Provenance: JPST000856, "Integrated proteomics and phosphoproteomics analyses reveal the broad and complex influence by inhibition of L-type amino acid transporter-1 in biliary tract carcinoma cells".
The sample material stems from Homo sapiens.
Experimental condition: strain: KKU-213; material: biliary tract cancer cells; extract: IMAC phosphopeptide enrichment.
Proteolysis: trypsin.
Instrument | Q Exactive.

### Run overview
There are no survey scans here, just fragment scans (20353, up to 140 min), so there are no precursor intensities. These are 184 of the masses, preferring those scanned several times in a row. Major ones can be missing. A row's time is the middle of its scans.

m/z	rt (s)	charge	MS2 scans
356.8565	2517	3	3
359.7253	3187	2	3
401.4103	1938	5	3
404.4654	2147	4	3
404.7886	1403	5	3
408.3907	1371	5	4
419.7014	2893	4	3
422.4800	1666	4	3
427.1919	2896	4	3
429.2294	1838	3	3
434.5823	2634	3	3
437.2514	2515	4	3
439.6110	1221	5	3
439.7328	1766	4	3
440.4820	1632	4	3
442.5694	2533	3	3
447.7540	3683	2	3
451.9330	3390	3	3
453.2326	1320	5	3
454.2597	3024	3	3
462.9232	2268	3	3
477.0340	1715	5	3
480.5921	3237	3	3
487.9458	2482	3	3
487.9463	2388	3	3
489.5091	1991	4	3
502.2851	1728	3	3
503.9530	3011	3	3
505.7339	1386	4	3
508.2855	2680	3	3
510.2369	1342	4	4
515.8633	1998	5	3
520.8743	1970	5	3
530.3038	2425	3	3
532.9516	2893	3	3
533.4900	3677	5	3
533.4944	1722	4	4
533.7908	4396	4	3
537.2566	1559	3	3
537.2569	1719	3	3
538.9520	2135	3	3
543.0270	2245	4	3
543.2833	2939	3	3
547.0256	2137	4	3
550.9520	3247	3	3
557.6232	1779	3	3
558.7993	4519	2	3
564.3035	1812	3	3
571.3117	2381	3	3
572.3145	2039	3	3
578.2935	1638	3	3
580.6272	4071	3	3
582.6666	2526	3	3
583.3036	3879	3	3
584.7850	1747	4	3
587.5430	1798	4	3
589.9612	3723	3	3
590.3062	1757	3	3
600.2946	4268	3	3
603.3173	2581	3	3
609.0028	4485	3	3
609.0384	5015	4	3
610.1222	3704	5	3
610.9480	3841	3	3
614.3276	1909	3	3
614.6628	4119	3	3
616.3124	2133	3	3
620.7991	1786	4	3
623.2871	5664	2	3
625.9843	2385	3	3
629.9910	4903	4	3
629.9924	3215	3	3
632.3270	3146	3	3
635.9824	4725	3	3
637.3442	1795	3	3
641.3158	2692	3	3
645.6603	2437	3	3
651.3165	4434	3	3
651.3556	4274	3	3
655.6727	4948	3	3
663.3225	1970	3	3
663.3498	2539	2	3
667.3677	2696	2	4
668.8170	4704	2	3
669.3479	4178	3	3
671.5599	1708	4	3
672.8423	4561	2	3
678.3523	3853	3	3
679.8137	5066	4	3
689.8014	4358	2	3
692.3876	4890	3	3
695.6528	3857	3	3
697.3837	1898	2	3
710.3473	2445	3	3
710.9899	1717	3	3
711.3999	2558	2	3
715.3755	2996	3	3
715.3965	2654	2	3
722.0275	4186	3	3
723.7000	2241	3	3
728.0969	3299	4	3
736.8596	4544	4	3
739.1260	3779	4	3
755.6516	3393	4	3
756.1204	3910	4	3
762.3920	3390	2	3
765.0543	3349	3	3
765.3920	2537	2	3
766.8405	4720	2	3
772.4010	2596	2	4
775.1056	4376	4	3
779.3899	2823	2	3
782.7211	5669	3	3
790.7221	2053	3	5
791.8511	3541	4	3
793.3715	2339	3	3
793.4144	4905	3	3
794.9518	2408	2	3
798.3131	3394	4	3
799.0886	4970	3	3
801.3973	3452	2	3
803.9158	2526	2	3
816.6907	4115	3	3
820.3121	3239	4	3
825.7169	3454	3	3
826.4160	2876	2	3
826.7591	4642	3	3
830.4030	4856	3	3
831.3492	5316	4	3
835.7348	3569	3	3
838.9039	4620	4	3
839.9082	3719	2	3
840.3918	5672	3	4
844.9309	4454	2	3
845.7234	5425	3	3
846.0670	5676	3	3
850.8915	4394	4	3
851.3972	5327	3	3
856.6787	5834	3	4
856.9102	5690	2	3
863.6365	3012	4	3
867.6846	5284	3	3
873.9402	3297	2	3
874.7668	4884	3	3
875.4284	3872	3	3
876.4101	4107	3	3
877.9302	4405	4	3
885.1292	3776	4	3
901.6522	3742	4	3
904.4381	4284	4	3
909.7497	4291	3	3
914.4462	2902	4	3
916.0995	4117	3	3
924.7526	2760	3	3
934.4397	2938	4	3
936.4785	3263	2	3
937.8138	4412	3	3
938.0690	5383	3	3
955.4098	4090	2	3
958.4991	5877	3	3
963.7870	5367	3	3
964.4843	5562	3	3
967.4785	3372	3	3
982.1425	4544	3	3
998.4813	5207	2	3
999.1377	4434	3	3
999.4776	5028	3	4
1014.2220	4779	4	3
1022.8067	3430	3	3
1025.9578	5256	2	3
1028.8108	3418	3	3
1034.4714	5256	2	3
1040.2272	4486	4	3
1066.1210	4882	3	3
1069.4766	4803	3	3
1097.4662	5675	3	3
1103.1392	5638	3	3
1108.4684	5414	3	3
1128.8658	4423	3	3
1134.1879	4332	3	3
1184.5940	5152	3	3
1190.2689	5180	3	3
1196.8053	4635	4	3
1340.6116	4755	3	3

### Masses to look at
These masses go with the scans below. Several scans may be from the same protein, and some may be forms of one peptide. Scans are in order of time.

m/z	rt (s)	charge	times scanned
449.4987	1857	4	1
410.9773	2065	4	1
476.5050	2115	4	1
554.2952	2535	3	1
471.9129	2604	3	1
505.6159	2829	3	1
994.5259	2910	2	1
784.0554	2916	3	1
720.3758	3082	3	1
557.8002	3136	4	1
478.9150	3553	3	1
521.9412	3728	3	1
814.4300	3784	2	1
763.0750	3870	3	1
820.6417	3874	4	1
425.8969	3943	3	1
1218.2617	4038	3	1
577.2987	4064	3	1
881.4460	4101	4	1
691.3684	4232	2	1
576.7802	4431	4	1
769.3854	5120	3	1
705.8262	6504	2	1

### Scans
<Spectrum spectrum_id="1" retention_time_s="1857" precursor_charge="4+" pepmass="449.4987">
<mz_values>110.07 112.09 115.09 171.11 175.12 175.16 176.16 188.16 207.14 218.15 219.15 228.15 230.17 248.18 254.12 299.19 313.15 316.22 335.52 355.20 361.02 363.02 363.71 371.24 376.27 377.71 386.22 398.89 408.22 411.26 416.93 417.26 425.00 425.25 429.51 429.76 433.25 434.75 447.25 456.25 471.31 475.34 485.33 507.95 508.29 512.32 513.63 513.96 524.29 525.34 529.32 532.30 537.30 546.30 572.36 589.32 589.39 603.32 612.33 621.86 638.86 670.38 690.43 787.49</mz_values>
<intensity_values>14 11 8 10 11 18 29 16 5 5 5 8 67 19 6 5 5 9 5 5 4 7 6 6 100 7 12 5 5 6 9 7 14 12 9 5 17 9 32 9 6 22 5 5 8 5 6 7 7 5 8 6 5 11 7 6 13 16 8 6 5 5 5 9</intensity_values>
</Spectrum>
Assignments:
376.27 y1
475.34 y2
589.39 y3
690.43 y4
787.49 y5
529.32 y7^2
621.86 y9^2
572.36 y3-NH3
228.15 b2-H3PO4^2
512.32 b3-H3PO4
377.71 b5-H3PO4^2
425.00 prec-H3PO4^4
313.15 int(PTN)
112.09 imm(R-NH3)
230.17 cleaved tag
425.25 prec-H3PO4^4+i
Rank 1: [+229.1629]-S[+79.9663]RGQNRPTNVK[+229.1629] (0.99)

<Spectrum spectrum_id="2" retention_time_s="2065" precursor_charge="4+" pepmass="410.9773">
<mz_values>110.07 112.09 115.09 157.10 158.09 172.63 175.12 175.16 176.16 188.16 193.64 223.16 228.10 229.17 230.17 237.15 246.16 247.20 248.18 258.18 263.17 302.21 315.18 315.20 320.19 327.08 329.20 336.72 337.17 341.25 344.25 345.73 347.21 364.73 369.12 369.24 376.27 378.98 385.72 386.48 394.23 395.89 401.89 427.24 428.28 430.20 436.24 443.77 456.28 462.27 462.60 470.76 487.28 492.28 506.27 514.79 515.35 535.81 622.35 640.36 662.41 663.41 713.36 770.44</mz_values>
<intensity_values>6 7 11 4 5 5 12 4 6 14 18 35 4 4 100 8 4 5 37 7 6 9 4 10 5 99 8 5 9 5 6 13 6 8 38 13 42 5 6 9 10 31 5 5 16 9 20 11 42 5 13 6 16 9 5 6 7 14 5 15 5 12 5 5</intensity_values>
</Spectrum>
Assignments:
376.27 y1
302.21 y3^2
193.64 b1^2
237.15 b2^2
329.20 b4^2
436.24 b6^2
515.35 y2-NH3
258.18 y2-NH3^2
336.72 y4-H3PO4^2
394.23 y5-H3PO4^2
443.77 y6-H3PO4^2
487.28 y7-H3PO4^2
535.81 y8-H3PO4^2
456.28 b2-NH3
640.36 b4-NH3
320.19 b4-H2O^2
427.24 b6-H2O^2
470.76 b7-H3PO4^2
506.27 b8-H3PO4^2
386.48 prec-H3PO4^4
112.09 imm(R-NH3)
230.17 cleaved tag
Rank 1: [+229.1629]-RSPSVDS[+79.9663]ARK[+229.1629] (0.98)

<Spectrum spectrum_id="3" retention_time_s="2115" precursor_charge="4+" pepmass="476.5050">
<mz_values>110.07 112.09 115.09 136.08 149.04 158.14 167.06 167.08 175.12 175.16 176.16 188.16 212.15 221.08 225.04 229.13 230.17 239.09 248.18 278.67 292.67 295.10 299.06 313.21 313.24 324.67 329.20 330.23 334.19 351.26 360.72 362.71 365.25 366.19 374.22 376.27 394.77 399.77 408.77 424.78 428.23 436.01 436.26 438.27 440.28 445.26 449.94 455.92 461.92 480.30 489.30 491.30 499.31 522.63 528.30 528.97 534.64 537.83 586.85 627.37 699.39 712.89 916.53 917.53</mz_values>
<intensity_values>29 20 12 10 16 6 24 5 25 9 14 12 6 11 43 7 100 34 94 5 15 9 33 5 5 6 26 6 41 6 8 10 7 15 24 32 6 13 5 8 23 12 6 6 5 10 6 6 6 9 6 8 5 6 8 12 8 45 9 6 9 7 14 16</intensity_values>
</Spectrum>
Assignments:
376.27 y1
491.30 y2
424.78 y3^2
489.30 y4^2
537.83 y5^2
324.67 b3^2
480.30 y4-H2O^2
428.23 b2-CH4SO
366.19 b4-H3PO4^2
112.09 imm(R-NH3)
230.17 cleaved tag
Rank 1: [+229.1629]-M[+15.9949]DRT[+79.9663]PEK[+229.1629]DK[+229.1629] (0.90)

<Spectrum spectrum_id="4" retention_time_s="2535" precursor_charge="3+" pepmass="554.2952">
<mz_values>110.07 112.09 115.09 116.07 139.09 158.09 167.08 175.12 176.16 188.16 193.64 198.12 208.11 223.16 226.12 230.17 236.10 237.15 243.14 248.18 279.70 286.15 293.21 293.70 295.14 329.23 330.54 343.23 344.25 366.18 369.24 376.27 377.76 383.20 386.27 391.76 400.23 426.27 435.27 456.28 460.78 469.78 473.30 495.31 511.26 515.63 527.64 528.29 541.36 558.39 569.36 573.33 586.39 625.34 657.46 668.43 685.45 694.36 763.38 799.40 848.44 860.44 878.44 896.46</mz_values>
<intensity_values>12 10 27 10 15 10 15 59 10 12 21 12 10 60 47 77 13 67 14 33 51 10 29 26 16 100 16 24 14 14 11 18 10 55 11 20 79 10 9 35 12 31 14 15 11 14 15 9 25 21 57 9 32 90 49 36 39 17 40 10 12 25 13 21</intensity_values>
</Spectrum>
Assignments:
175.12 y1
400.23 y3
528.29 y4
625.34 y5
386.27 b1
193.64 b1^2
473.30 b2
237.15 b2^2
586.39 b3
293.70 b3^2
685.45 b4
343.23 b4^2
391.76 b5^2
435.27 b6^2
158.09 y1-NH3
286.15 y2-NH3
383.20 y3-NH3
511.26 y4-NH3
694.36 y6-H3PO4
878.44 y8-H3PO4
456.28 b2-NH3
569.36 b3-NH3
668.43 b4-NH3
426.27 b6-H2O^2
469.78 b7-H3PO4^2
558.39 a3
657.46 a4
198.12 int(PQ-CO)
226.12 int(PQ)
112.09 imm(R-NH3)
230.17 cleaved tag
Rank 1: [+229.1629]-RSIVPSS[+79.9663]PQPQR (0.95)

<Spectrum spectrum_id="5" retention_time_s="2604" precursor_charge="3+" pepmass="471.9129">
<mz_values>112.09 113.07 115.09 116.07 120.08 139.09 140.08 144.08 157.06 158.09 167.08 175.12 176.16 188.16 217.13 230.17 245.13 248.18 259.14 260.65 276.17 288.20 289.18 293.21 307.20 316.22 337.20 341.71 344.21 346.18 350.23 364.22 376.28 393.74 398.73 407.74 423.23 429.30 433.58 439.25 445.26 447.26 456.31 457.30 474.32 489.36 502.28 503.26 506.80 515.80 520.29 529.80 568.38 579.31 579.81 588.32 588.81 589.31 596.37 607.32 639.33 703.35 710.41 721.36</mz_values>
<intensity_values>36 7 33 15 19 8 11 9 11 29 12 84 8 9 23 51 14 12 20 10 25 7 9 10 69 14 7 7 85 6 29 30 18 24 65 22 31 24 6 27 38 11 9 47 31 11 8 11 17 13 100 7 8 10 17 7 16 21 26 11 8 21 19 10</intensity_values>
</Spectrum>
Assignments:
175.12 y1
276.17 y2
423.23 y3
520.29 y4
260.65 y4^2
344.21 b1
457.30 b2
307.20 b3^2
364.22 b4^2
158.09 y1-NH3
259.14 y2-NH3
502.28 y4-H2O
503.26 y4-NH3
589.31 y5-H3PO4
703.35 y6-H3PO4
596.37 b3-NH3
710.41 b4-NH3
398.73 b5-H3PO4^2
447.26 b6-H3PO4^2
316.22 a1
429.30 a2
439.25 prec-H3PO4^3
217.13 int(PF-CO)
245.13 int(PF)
346.18 int(PFT)
112.09 imm(R-NH3)
120.08 imm(F)
230.17 cleaved tag
Rank 1: [+229.1629]-NIRNS[+79.9663]PFTR (0.99)

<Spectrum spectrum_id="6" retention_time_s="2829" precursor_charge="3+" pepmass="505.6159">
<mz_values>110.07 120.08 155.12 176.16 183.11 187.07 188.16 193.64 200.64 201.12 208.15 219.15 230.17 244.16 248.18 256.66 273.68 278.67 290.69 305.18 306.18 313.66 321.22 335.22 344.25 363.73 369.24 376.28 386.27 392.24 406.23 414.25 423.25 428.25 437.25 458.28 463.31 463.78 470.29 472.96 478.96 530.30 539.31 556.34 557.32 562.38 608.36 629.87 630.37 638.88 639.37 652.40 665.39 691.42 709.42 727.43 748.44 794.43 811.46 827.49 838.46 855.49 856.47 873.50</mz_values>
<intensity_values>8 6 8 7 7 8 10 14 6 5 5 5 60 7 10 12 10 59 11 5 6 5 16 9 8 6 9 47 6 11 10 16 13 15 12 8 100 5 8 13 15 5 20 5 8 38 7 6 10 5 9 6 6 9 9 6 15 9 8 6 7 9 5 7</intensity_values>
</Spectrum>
Assignments:
376.28 y1
463.31 y2
562.38 y3
691.42 y4
748.44 y5
386.27 b1
193.64 b1^2
244.16 b2^2
470.29 b2-NH3
556.34 b3-H3PO4
278.67 b3-H3PO4^2
335.22 b4-H3PO4^2
363.73 b5-H3PO4^2
855.49 b6-H3PO4
428.25 b6-H3PO4^2
472.96 prec-H3PO4^3
187.07 int(GE)
230.17 cleaved tag
Rank 1: [+229.1629]-RTS[+79.9663]LGEVSK[+229.1629] (0.98)

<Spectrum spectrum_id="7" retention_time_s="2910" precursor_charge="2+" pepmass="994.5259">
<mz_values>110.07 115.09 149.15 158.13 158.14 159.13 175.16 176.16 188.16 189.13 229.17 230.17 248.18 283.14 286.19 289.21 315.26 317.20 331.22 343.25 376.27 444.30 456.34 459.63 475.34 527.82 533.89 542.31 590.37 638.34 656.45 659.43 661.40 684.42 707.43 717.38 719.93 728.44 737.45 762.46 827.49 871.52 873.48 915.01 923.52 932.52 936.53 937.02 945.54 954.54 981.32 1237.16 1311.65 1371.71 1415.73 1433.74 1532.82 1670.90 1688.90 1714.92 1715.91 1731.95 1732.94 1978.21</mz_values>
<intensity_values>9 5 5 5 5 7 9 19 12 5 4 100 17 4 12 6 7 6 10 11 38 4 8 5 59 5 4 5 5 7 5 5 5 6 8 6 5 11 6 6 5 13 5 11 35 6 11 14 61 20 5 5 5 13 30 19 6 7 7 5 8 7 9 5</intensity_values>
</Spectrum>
Assignments:
376.27 y1
475.34 y2
590.37 y3
661.40 y4
762.46 y5
331.22 b1
444.30 b2
873.48 y6-H2O
684.42 b4-NH3
871.52 b6-H3PO4
1415.73 b11-H3PO4
945.54 prec-H3PO4^2
230.17 cleaved tag
Rank 1: [+229.1629]-TLTRTS[+79.9663]QETADVK[+229.1629] (0.55); alternatively [+229.1629]-TLTRT[+79.9663]SQETADVK[+229.1629] (0.30); alternatively [+229.1629]-TLT[+79.9663]RTSQETADVK[+229.1629] (0.10)
The doubt is over which residue is modified.

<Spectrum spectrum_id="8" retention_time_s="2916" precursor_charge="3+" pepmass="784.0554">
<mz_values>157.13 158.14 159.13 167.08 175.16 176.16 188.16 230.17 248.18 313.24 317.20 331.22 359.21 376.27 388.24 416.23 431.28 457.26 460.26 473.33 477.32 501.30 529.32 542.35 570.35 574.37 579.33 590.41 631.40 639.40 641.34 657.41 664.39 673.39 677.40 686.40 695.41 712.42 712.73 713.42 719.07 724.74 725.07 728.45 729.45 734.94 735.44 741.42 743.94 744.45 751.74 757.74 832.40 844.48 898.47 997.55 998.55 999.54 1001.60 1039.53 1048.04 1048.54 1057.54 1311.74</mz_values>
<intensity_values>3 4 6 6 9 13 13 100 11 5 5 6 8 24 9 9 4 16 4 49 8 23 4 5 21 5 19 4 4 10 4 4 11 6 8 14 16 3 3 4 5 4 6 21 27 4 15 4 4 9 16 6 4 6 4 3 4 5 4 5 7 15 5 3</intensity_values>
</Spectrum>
Assignments:
376.27 y1
473.33 y2
657.41 y4
744.45 y5
416.23 b2
529.32 b3
1001.60 b5
501.30 b5^2
542.35 y3-H2O
639.40 y4-H2O
997.55 y8-H3PO4
579.33 b7-H3PO4^2
388.24 a2
230.17 cleaved tag
998.55 y8-H3PO4+i
Rank 1: [+229.1629]-GEIK[+229.1629]DSS[+79.9663]PSS[+79.9663]SPSPK[+229.1629] (0.40); alternatively [+229.1629]-GEIK[+229.1629]DSS[+79.9663]PS[+79.9663]SSPSPK[+229.1629] (0.15); alternatively [+229.1629]-GEIK[+229.1629]DSS[+79.9663]PSSSPS[+79.9663]PK[+229.1629] (0.15); alternatively [+229.1629]-GEIK[+229.1629]DSS[+79.9663]PSSS[+79.9663]PSPK[+229.1629] (0.10)
The doubt is over which residue is modified.

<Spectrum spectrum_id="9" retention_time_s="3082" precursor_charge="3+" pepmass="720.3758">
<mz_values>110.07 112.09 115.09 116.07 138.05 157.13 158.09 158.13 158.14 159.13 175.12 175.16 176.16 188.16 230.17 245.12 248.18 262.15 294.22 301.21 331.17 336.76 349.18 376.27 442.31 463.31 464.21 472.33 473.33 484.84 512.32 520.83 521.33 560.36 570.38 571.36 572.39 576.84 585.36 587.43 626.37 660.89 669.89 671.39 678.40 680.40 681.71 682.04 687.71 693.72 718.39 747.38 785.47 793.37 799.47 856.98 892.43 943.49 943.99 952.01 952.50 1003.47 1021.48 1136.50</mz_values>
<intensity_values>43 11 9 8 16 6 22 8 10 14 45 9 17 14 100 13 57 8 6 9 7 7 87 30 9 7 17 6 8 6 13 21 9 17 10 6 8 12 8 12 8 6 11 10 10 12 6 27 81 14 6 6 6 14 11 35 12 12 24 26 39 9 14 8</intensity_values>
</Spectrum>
Assignments:
175.12 y1
262.15 y2
349.18 y3
464.21 y4
793.37 y7
892.43 y8
1021.48 y9
1136.50 y10
587.43 b1
294.22 b1^2
158.09 y1-NH3
245.12 y2-NH3
331.17 y3-H2O
1003.47 y9-H2O
520.83 b5-H3PO4^2
585.36 b6-H3PO4^2
678.40 b8-H3PO4^2
718.39 b8-H2O^2
799.47 b10-H3PO4^2
856.98 b11-H3PO4^2
687.71 prec-H3PO4^3
112.09 imm(R-NH3)
230.17 cleaved tag
Rank 1: [+229.1629]-K[+229.1629]IS[+79.9663]RDEVSLEDSSR (0.99)

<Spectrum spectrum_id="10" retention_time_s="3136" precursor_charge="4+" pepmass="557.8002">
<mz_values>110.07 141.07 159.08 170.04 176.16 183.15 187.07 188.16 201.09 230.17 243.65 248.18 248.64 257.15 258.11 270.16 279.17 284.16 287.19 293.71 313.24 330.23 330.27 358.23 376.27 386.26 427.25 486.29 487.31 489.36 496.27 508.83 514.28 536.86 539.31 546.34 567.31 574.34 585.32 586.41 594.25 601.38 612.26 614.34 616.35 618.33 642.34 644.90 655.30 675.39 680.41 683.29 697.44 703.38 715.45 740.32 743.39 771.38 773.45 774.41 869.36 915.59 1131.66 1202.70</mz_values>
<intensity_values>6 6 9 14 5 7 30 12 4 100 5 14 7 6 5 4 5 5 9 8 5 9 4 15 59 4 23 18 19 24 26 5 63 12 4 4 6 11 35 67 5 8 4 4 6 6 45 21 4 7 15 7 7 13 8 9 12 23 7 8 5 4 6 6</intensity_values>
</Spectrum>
Assignments:
376.27 y1
489.36 y2
586.41 y3
293.71 y3^2
715.45 y4
536.86 y5^2
601.38 y6^2
644.90 y7^2
680.41 y8^2
773.45 y10^2
287.19 b1
358.23 b2
612.26 b4
683.29 b5
740.32 b6
869.36 b7
697.44 y4-H2O
427.25 b3-H3PO4
514.28 b4-H3PO4
594.25 b4-H2O
585.32 b5-H3PO4
642.34 b6-H3PO4
771.38 b7-H3PO4
330.23 a2
655.30 a5
141.07 int(SA-H2O)
159.08 int(SA)
187.07 int(GE)
201.09 int(EA)
258.11 int(AGE)
487.31 int(EK[+229.1629])
574.34 int(SEK[+229.1629])
616.35 int(EK[+229.1629]E)
703.38 int(SEK[+229.1629]E)
230.17 cleaved tag
Rank 1: [+229.1629]-GAS[+79.9663]SAGEASEK[+229.1629]EPLK[+229.1629] (0.95)

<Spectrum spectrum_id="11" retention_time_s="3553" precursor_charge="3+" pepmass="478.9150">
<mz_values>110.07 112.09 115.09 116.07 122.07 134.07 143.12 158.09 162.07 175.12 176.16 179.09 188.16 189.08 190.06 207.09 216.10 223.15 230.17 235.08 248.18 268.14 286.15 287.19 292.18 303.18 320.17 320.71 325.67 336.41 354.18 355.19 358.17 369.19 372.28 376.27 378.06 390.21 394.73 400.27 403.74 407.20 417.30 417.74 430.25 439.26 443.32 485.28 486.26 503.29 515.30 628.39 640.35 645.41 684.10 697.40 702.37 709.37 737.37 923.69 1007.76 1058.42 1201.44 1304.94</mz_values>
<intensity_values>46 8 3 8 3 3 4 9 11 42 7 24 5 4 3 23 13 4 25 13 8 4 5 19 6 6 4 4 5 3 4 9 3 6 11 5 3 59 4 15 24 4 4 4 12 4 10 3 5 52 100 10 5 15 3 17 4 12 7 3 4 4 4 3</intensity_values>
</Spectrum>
Assignments:
175.12 y1
303.18 y2
390.21 y3
503.29 y4
640.35 y5
287.19 b1
400.27 b2
515.30 b3
628.39 b4
158.09 y1-NH3
286.15 y2-NH3
485.28 y4-H2O
486.26 y4-NH3
709.37 y6-H3PO4
355.19 y6-H3PO4^2
697.40 b5-H3PO4
417.74 b6-H3PO4^2
372.28 a2
216.10 int(SQ)
110.07 imm(H)
112.09 imm(R-NH3)
230.17 cleaved tag
Rank 1: [+229.1629]-GLDIS[+79.9663]HISQR (0.99)

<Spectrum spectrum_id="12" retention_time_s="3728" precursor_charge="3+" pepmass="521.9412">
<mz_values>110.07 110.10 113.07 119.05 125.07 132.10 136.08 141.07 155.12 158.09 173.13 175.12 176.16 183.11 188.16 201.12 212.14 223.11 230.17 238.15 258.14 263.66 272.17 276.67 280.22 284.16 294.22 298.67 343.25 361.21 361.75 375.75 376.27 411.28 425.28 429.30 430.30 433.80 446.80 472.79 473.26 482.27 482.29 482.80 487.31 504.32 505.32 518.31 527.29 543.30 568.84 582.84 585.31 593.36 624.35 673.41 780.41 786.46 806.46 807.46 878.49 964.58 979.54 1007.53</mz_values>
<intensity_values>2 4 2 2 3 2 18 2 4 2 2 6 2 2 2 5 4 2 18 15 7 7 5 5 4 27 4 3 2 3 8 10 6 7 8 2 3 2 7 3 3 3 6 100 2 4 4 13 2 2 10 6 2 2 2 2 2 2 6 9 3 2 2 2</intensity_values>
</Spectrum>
Assignments:
132.10 y1
294.22 b1^2
375.75 b2^2
425.28 b3^2
964.58 b4
482.80 b4^2
518.31 b5^2
582.84 b6^2
201.12 y2-H2O
624.35 b7-H3PO4^2
136.08 imm(Y)
230.17 cleaved tag
Rank 1: [+229.1629]-K[+229.1629]YVDAET[+79.9663]SL (0.75); alternatively [+229.1629]-K[+229.1629]YVDAETS[+79.9663]L (0.20)
The doubt is over which residue is modified.

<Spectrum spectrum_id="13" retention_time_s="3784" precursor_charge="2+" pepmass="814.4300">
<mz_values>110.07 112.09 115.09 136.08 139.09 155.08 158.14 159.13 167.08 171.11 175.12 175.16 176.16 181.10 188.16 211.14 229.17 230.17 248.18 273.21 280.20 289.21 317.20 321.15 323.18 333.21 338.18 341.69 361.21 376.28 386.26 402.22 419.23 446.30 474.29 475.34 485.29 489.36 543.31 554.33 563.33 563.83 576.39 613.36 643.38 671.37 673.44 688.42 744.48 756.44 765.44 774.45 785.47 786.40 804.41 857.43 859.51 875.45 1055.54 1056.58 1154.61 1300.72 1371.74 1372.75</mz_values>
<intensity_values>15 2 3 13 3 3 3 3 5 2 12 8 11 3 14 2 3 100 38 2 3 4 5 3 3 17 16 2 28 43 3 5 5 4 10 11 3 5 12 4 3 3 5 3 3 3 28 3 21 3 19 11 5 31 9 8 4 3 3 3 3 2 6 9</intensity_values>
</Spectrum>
Assignments:
376.28 y1
475.34 y2
576.39 y3
673.44 y4
744.48 y5
859.51 y6
361.21 b1
474.29 b2
1056.58 y8-H3PO4
543.31 b3-H3PO4
671.37 b4-H3PO4
786.40 b5-H3PO4
857.43 b6-H3PO4
1055.54 b8-H3PO4
1154.61 b9-H3PO4
333.21 a1
446.30 a2
765.44 prec-H3PO4^2
230.17 cleaved tag
Rank 1: [+229.1629]-MLS[+79.9663]QDAPTVK[+229.1629] (0.99)

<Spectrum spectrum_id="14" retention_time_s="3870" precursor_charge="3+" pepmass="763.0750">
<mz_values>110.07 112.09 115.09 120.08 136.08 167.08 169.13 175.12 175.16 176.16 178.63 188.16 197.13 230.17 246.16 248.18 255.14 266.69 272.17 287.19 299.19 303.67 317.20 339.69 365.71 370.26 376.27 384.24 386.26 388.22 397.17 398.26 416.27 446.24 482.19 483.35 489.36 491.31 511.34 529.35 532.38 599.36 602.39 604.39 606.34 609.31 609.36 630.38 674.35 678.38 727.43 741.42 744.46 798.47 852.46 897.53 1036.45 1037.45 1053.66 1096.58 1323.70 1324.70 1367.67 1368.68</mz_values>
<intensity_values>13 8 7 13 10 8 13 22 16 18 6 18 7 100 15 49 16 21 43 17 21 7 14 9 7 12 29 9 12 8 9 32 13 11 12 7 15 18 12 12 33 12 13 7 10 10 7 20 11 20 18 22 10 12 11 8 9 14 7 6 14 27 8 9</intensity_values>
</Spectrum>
Assignments:
175.12 y1
532.38 y2
266.69 y2^2
744.46 y4
1053.66 y7
317.20 b1
416.27 b2
529.35 b3
630.38 y3-NH3
727.43 y4-NH3
398.26 b2-H2O
511.34 b3-H2O
112.09 imm(R-NH3)
230.17 cleaved tag
Rank 1: [+229.1629]-SVLPPDGNGS[+79.9663]PVLPDK[+229.1629]R selected as M+1 (0.55); alternatively [+229.1629]-S[+79.9663]VLPPDGN[+0.9840]GSPVLPDK[+229.1629]R (0.30); alternatively [+229.1629]-S[+79.9663]VLPPDGNGSPVLPDK[+229.1629]R selected as M+1 (0.05)

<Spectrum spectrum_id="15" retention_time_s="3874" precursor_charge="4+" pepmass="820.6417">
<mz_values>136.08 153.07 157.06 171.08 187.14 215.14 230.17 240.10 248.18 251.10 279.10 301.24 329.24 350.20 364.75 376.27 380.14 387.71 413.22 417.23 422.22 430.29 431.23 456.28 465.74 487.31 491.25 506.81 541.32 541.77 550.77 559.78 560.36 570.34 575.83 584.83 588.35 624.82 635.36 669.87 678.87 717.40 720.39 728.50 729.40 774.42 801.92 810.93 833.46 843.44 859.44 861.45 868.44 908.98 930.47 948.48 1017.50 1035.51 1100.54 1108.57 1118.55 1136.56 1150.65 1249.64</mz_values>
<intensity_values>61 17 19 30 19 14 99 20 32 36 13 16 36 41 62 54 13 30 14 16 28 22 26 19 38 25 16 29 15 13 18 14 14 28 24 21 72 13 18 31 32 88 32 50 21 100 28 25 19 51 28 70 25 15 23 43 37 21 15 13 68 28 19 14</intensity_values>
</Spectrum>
Assignments:
376.27 y1
728.50 y4
364.75 y4^2
329.24 b1
430.29 b2
487.31 b3
588.35 b4
717.40 b5
774.42 b6
861.45 b7
948.48 b8
1035.51 b9
1136.56 b10
1249.64 b11
456.28 y7-H3PO4^2
506.81 y8-H3PO4^2
570.34 b4-H2O
843.44 b7-H2O
930.47 b8-H2O
1017.50 b9-H2O
1118.55 b10-H2O
301.24 a1
560.36 a4
833.46 a7
1108.57 a10
187.14 int(TL-CO)
215.14 int(TL)
251.10 int(DY-CO)
279.10 int(DY)
380.14 int(DYT)
136.08 imm(Y)
230.17 cleaved tag
Rank 1: [+229.1629]-VTGTEGSSSTLVDYTSTS[+79.9663]STGGS[+79.9663]PVRK[+229.1629] (0.20); alternatively [+229.1629]-VTGTEGSSSTLVDYTSTSS[+79.9663]TGGS[+79.9663]PVRK[+229.1629] (0.15); alternatively [+229.1629]-VTGTEGSSSTLVDYTS[+79.9663]TSSTGGS[+79.9663]PVRK[+229.1629] (0.15); alternatively [+229.1629]-VTGTEGSSSTLVDY[+79.9663]TSTSSTGGS[+79.9663]PVRK[+229.1629] (0.15)
The doubt is over which residue is modified.

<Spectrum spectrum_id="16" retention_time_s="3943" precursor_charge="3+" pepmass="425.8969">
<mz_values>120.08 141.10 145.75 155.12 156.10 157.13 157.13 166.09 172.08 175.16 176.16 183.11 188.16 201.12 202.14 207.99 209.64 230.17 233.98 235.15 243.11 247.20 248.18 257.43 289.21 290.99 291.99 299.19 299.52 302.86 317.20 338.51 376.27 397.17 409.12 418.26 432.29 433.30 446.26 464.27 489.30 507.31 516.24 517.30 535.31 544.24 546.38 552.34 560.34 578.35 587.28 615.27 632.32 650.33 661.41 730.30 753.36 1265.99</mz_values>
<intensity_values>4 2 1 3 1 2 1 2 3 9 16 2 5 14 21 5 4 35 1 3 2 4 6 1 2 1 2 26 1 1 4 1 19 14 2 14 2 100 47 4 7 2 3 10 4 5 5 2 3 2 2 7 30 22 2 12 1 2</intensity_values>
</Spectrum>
Assignments:
376.27 y1
433.30 y2
546.38 y3
661.41 y4
397.17 b1
544.24 b2
615.27 b3
730.30 b4
446.26 b2-H3PO4
517.30 b3-H3PO4
632.32 b4-H3PO4
516.24 a2
587.28 a3
120.08 imm(F)
230.17 cleaved tag
Rank 1: [+229.1629]-S[+79.9663]FADIGK[+229.1629] (0.99)

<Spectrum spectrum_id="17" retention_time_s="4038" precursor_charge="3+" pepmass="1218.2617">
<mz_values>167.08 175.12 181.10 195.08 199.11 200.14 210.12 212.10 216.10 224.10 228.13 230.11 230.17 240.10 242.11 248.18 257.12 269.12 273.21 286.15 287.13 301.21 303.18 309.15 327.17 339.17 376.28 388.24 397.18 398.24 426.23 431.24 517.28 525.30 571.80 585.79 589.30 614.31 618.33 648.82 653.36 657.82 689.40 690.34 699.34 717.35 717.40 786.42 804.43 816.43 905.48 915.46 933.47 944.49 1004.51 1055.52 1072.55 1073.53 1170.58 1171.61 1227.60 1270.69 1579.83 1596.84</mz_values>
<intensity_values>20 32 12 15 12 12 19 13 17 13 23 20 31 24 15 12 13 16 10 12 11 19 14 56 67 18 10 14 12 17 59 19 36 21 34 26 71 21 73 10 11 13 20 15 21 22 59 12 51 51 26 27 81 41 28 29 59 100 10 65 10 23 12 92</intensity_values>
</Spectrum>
Assignments:
175.12 y1
303.18 y2
431.24 y3
589.30 y5
816.43 y7
944.49 y8
1072.55 y9
1171.61 y10
1270.69 y11
1596.84 y14
301.21 b1
388.24 b2
517.28 b3
618.33 b4
717.40 b5
804.43 b6
933.47 b7
1004.51 b8
286.15 y2-NH3
1055.52 y9-NH3
1579.83 y14-NH3
786.42 b6-H2O
915.46 b7-H2O
1073.53 b9-H3PO4
1170.58 b10-H3PO4
1227.60 b11-H3PO4
273.21 a1
689.40 a5
905.48 a7
181.10 int(PT-H2O)
199.11 int(PT)
200.14 int(QV-CO)
212.10 int(QT-H2O)
216.10 int(SQ)
224.10 int(PGS-H2O)
228.13 int(QV)
230.11 int(QT)
242.11 int(PGS)
257.12 int(QQ)
269.12 int(ASQ-H2O)
287.13 int(ASQ)
309.15 int(PTQ-H2O)
327.17 int(PTQ)
426.23 int(VPTQ)
525.30 int(PTQVV)
653.36 int(PTQVVQ)
230.17 cleaved tag
Rank 1: [+229.1629]-ASETVSEAS[+79.9663]PGSTASQTGVPTQVVQQVQGTQQR (0.99)

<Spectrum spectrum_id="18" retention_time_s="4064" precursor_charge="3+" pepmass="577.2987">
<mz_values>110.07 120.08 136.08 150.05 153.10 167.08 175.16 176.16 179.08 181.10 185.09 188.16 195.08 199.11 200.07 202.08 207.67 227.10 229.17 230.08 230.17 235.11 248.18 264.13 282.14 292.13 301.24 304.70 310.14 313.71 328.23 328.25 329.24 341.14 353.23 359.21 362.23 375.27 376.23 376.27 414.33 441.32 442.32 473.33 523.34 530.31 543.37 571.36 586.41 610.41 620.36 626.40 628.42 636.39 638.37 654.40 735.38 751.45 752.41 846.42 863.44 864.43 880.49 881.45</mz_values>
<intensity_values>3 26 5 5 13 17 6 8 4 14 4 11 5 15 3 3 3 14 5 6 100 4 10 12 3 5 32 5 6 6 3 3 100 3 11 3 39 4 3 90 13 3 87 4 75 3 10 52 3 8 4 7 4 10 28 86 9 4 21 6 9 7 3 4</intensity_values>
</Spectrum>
Assignments:
376.27 y1
523.34 y2
638.37 y3
752.41 y4
881.45 y5
329.24 b1
442.32 b2
571.36 b3
620.36 y3-H2O
735.38 y4-NH3
863.44 y5-H2O
864.43 y5-NH3
654.40 b4-H3PO4
751.45 b5-H3PO4
880.49 b6-H3PO4
301.24 a1
414.33 a2
543.37 a3
199.11 int(PE-CO)
202.08 int(ND-CO)
227.10 int(PE)
230.08 int(ND)
341.14 int(PEN)
120.08 imm(F)
230.17 cleaved tag
Rank 1: [+229.1629]-VIET[+79.9663]PENDFK[+229.1629] (0.99)

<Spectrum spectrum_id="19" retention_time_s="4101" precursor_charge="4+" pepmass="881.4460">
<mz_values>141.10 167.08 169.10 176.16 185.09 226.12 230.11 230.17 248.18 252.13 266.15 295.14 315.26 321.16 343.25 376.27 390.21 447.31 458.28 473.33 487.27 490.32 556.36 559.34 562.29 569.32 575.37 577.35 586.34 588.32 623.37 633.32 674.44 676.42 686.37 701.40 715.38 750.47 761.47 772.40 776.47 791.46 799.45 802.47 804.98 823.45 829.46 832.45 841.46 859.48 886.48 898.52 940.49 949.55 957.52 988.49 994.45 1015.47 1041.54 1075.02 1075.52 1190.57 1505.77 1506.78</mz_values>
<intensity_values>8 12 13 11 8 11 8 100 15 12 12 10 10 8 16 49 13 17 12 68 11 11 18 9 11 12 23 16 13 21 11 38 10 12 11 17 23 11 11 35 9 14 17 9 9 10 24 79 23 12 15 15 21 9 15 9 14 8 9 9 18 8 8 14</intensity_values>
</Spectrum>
Assignments:
376.27 y1
473.33 y2
487.27 b2
588.32 b3
701.40 b4
829.46 b5
886.48 b6
957.52 b7
556.36 y3-H3PO4
750.47 y5-H3PO4
776.47 y10-H3PO4^2
804.98 y11-H3PO4^2
940.49 b7-NH3
252.13 int(GPP)
802.47 int(PPSYK[+229.1629])
230.17 cleaved tag
Rank 1: [+229.1629]-EQTLQGAEEDEDLEGPPSYK[+229.1629]PPT[+79.9663]PK[+229.1629] (0.98)

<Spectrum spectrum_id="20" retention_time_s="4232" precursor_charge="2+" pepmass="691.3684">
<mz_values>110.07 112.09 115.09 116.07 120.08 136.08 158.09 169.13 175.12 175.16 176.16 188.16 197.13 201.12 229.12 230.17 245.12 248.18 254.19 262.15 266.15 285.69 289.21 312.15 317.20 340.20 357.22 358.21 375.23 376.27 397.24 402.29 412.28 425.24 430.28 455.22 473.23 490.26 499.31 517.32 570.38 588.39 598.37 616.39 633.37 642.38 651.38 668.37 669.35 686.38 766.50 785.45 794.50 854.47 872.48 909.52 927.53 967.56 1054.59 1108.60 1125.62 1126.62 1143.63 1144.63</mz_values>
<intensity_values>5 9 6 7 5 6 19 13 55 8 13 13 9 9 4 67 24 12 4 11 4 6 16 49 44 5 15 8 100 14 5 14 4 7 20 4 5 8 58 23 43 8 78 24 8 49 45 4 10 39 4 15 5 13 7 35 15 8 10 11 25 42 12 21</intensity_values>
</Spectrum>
Assignments:
175.12 y1
262.15 y2
375.23 y3
490.26 y4
686.38 y6
785.45 y7
317.20 b1
430.28 b2
158.09 y1-NH3
245.12 y2-NH3
357.22 y3-H2O
358.21 y3-NH3
473.23 y4-NH3
668.37 y6-H2O
669.35 y6-NH3
854.47 y8-H3PO4
967.56 y9-H3PO4
412.28 b2-H2O
499.31 b3-H3PO4
598.37 b4-H3PO4
794.50 b6-H3PO4
909.52 b7-H3PO4
289.21 a1
402.29 a2
642.38 prec-H3PO4^2
169.13 int(VP-CO)
197.13 int(VP)
201.12 int(LS)
229.12 int(DL)
312.15 int(PVD)
425.24 int(PVDL)
112.09 imm(R-NH3)
230.17 cleaved tag
Rank 1: [+229.1629]-SLS[+79.9663]VPVDLSR (0.99)

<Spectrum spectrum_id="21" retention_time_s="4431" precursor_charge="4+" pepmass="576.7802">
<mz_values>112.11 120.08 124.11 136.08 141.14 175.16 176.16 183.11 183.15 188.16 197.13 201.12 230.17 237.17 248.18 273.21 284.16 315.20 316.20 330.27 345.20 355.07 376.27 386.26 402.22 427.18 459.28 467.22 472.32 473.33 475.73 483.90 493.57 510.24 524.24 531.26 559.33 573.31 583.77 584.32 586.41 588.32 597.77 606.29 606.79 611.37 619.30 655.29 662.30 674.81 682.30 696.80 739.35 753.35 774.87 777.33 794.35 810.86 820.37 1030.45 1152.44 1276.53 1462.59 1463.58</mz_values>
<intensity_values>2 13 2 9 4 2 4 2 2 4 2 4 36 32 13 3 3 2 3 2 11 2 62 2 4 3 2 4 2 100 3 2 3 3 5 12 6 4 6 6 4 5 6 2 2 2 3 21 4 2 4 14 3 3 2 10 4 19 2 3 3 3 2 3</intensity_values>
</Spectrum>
Assignments:
376.27 y1
473.33 y2
237.17 y2^2
586.41 y3
345.20 b1
402.22 b2
531.26 b3
662.30 b4
777.33 b5
467.22 b6^2
524.24 b7^2
597.77 b8^2
655.29 b9^2
1030.45 b7-NH3
696.80 b10-H3PO4^2
753.35 b11-H3PO4^2
810.86 b12-H3PO4^2
120.08 imm(F)
230.17 cleaved tag
Rank 1: [+229.1629]-DGEMDRNFDT[+79.9663]LDLPK[+229.1629] (0.99)

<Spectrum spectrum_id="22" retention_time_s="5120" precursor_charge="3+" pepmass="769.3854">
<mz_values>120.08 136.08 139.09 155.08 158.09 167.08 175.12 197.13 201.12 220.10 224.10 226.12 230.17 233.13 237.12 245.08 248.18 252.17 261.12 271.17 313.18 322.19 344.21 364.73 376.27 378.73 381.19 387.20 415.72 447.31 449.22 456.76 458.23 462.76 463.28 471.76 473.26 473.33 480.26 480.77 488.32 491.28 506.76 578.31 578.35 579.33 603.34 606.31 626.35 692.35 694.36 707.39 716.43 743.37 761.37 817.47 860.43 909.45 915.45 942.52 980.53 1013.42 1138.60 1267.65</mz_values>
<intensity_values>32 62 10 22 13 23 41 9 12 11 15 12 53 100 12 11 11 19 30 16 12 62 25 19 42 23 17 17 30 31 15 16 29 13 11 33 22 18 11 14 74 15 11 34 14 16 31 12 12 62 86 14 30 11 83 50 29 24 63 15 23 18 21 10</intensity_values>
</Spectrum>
Assignments:
376.27 y1
447.31 y2
578.35 y3
707.39 y4
909.45 y6
480.26 b2
579.33 b3
694.36 b4
860.43 b6-H3PO4
136.08 imm(Y)
230.17 cleaved tag
Rank 1: [+229.1629]-YSVDPS[+79.9663]IVNISDEMAK[+229.1629] (0.98)

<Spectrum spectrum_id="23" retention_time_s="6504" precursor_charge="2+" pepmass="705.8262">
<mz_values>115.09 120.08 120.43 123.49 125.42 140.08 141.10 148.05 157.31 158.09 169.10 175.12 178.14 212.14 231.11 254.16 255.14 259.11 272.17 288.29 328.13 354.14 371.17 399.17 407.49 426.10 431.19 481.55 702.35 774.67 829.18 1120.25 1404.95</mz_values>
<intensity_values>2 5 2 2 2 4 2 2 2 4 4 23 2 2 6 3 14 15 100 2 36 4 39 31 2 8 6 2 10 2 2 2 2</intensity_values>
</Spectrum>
Assignments:
175.12 y1
272.17 y2
328.13 b3
158.09 y1-NH3
254.16 y2-H2O
255.14 y2-NH3
120.08 imm(F)
Rank 1: [+42.0106]-GNNFSS[+79.9663]IPSLPR (0.40); alternatively [+42.0106]-GNNFS[+79.9663]SIPSLPR (0.40); alternatively [+42.0106]-GNNFSSIPS[+79.9663]LPR (0.05)
The doubt is over which residue is modified.

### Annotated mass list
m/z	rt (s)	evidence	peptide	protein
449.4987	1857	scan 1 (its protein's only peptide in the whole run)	[+229.1629]-S[+79.9663]RGQNRPTNVK[+229.1629]	LSM14B (rests on one peptide)
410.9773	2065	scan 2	[+229.1629]-RSPSVDS[+79.9663]ARK[+229.1629]	ARVCF
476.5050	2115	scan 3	[+229.1629]-M[+15.9949]DRT[+79.9663]PEK[+229.1629]DK[+229.1629]	RBBP6
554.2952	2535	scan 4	[+229.1629]-RSIVPSS[+79.9663]PQPQR	STIM2
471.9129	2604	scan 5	[+229.1629]-NIRNS[+79.9663]PFTR	RBBP6
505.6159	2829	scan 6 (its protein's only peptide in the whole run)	[+229.1629]-RTS[+79.9663]LGEVSK[+229.1629]	PPP1R9A (rests on one peptide)
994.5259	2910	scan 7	[+229.1629]-TLTRTS[+79.9663]QETADVK[+229.1629] (site uncertain)	NUP93
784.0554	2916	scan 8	[+229.1629]-GEIK[+229.1629]DSS[+79.9663]PSS[+79.9663]SPSPK[+229.1629] (only a guess)	RAB11FIP1, if the peptide is right
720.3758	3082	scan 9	[+229.1629]-K[+229.1629]IS[+79.9663]RDEVSLEDSSR	STIM2
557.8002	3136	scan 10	[+229.1629]-GAS[+79.9663]SAGEASEK[+229.1629]EPLK[+229.1629]	ARVCF
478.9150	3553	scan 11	[+229.1629]-GLDIS[+79.9663]HISQR	NUP93
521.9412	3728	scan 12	[+229.1629]-K[+229.1629]YVDAET[+79.9663]SL (site uncertain)	SLC4A7 (or a close relative)
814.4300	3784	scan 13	[+229.1629]-MLS[+79.9663]QDAPTVK[+229.1629]	NBN
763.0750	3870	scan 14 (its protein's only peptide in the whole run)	[+229.1629]-SVLPPDGNGS[+79.9663]PVLPDK[+229.1629]R selected as M+1 (modification uncertain)	ARL6IP6 (rests on one peptide)
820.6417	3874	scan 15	[+229.1629]-VTGTEGSSSTLVDYTSTS[+79.9663]STGGS[+79.9663]PVRK[+229.1629] (only a guess)	RBBP6, if the peptide is right
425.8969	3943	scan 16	[+229.1629]-S[+79.9663]FADIGK[+229.1629]	SLC4A7 (or a close relative)
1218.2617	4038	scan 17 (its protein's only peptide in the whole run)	[+229.1629]-ASETVSEAS[+79.9663]PGSTASQTGVPTQVVQQVQGTQQR	RFX1 (rests on one peptide)
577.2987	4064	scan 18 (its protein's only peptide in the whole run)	[+229.1629]-VIET[+79.9663]PENDFK[+229.1629]	NSRP1 (rests on one peptide)
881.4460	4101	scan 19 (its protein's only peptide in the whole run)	[+229.1629]-EQTLQGAEEDEDLEGPPSYK[+229.1629]PPT[+79.9663]PK[+229.1629]	NECTIN2 (rests on one peptide)
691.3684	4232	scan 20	[+229.1629]-SLS[+79.9663]VPVDLSR	FAM53C
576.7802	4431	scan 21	[+229.1629]-DGEMDRNFDT[+79.9663]LDLPK[+229.1629]	ARVCF
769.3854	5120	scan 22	[+229.1629]-YSVDPS[+79.9663]IVNISDEMAK[+229.1629]	SLC4A7 (or a close relative)
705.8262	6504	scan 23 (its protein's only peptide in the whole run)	[+42.0106]-GNNFSS[+79.9663]IPSLPR (site uncertain)	NEURL1 (rests on one peptide)

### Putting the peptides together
- Scans 2, 10 and 21: 3 peptides of Splicing regulator ARVCF (ARVCF, O00192). These scans cover residues 342-351, 633-647 and 913-927 of its 962 residues.
- Scans 3 and 5: 2 peptides of E3 ubiquitin-protein ligase RBBP6 (RBBP6, Q7Z6E9). These scans cover residues 869-877 and 1191-1199 of its 1792 residues. Scan 15 may belong here too.
- Scans 4 and 9: 2 peptides of Stromal interaction molecule 2 (STIM2, Q9P246). These scans cover residues 517-528 and 624-637 of its 746 residues.
- Scans 7 and 11: 2 peptides of Nuclear pore complex protein Nup93 (NUP93, Q8N1F7). These scans cover residues 47-59 and 68-77 of its 819 residues.
- Scans 12, 16 and 22: 3 peptides of Isoform 6 of Sodium bicarbonate cotransporter 3 (SLC4A7, Q9Y6M7-6). These scans cover residues 238-244, 1068-1083 and 1123-1131 of its 1131 residues. Each could also come from a close relative.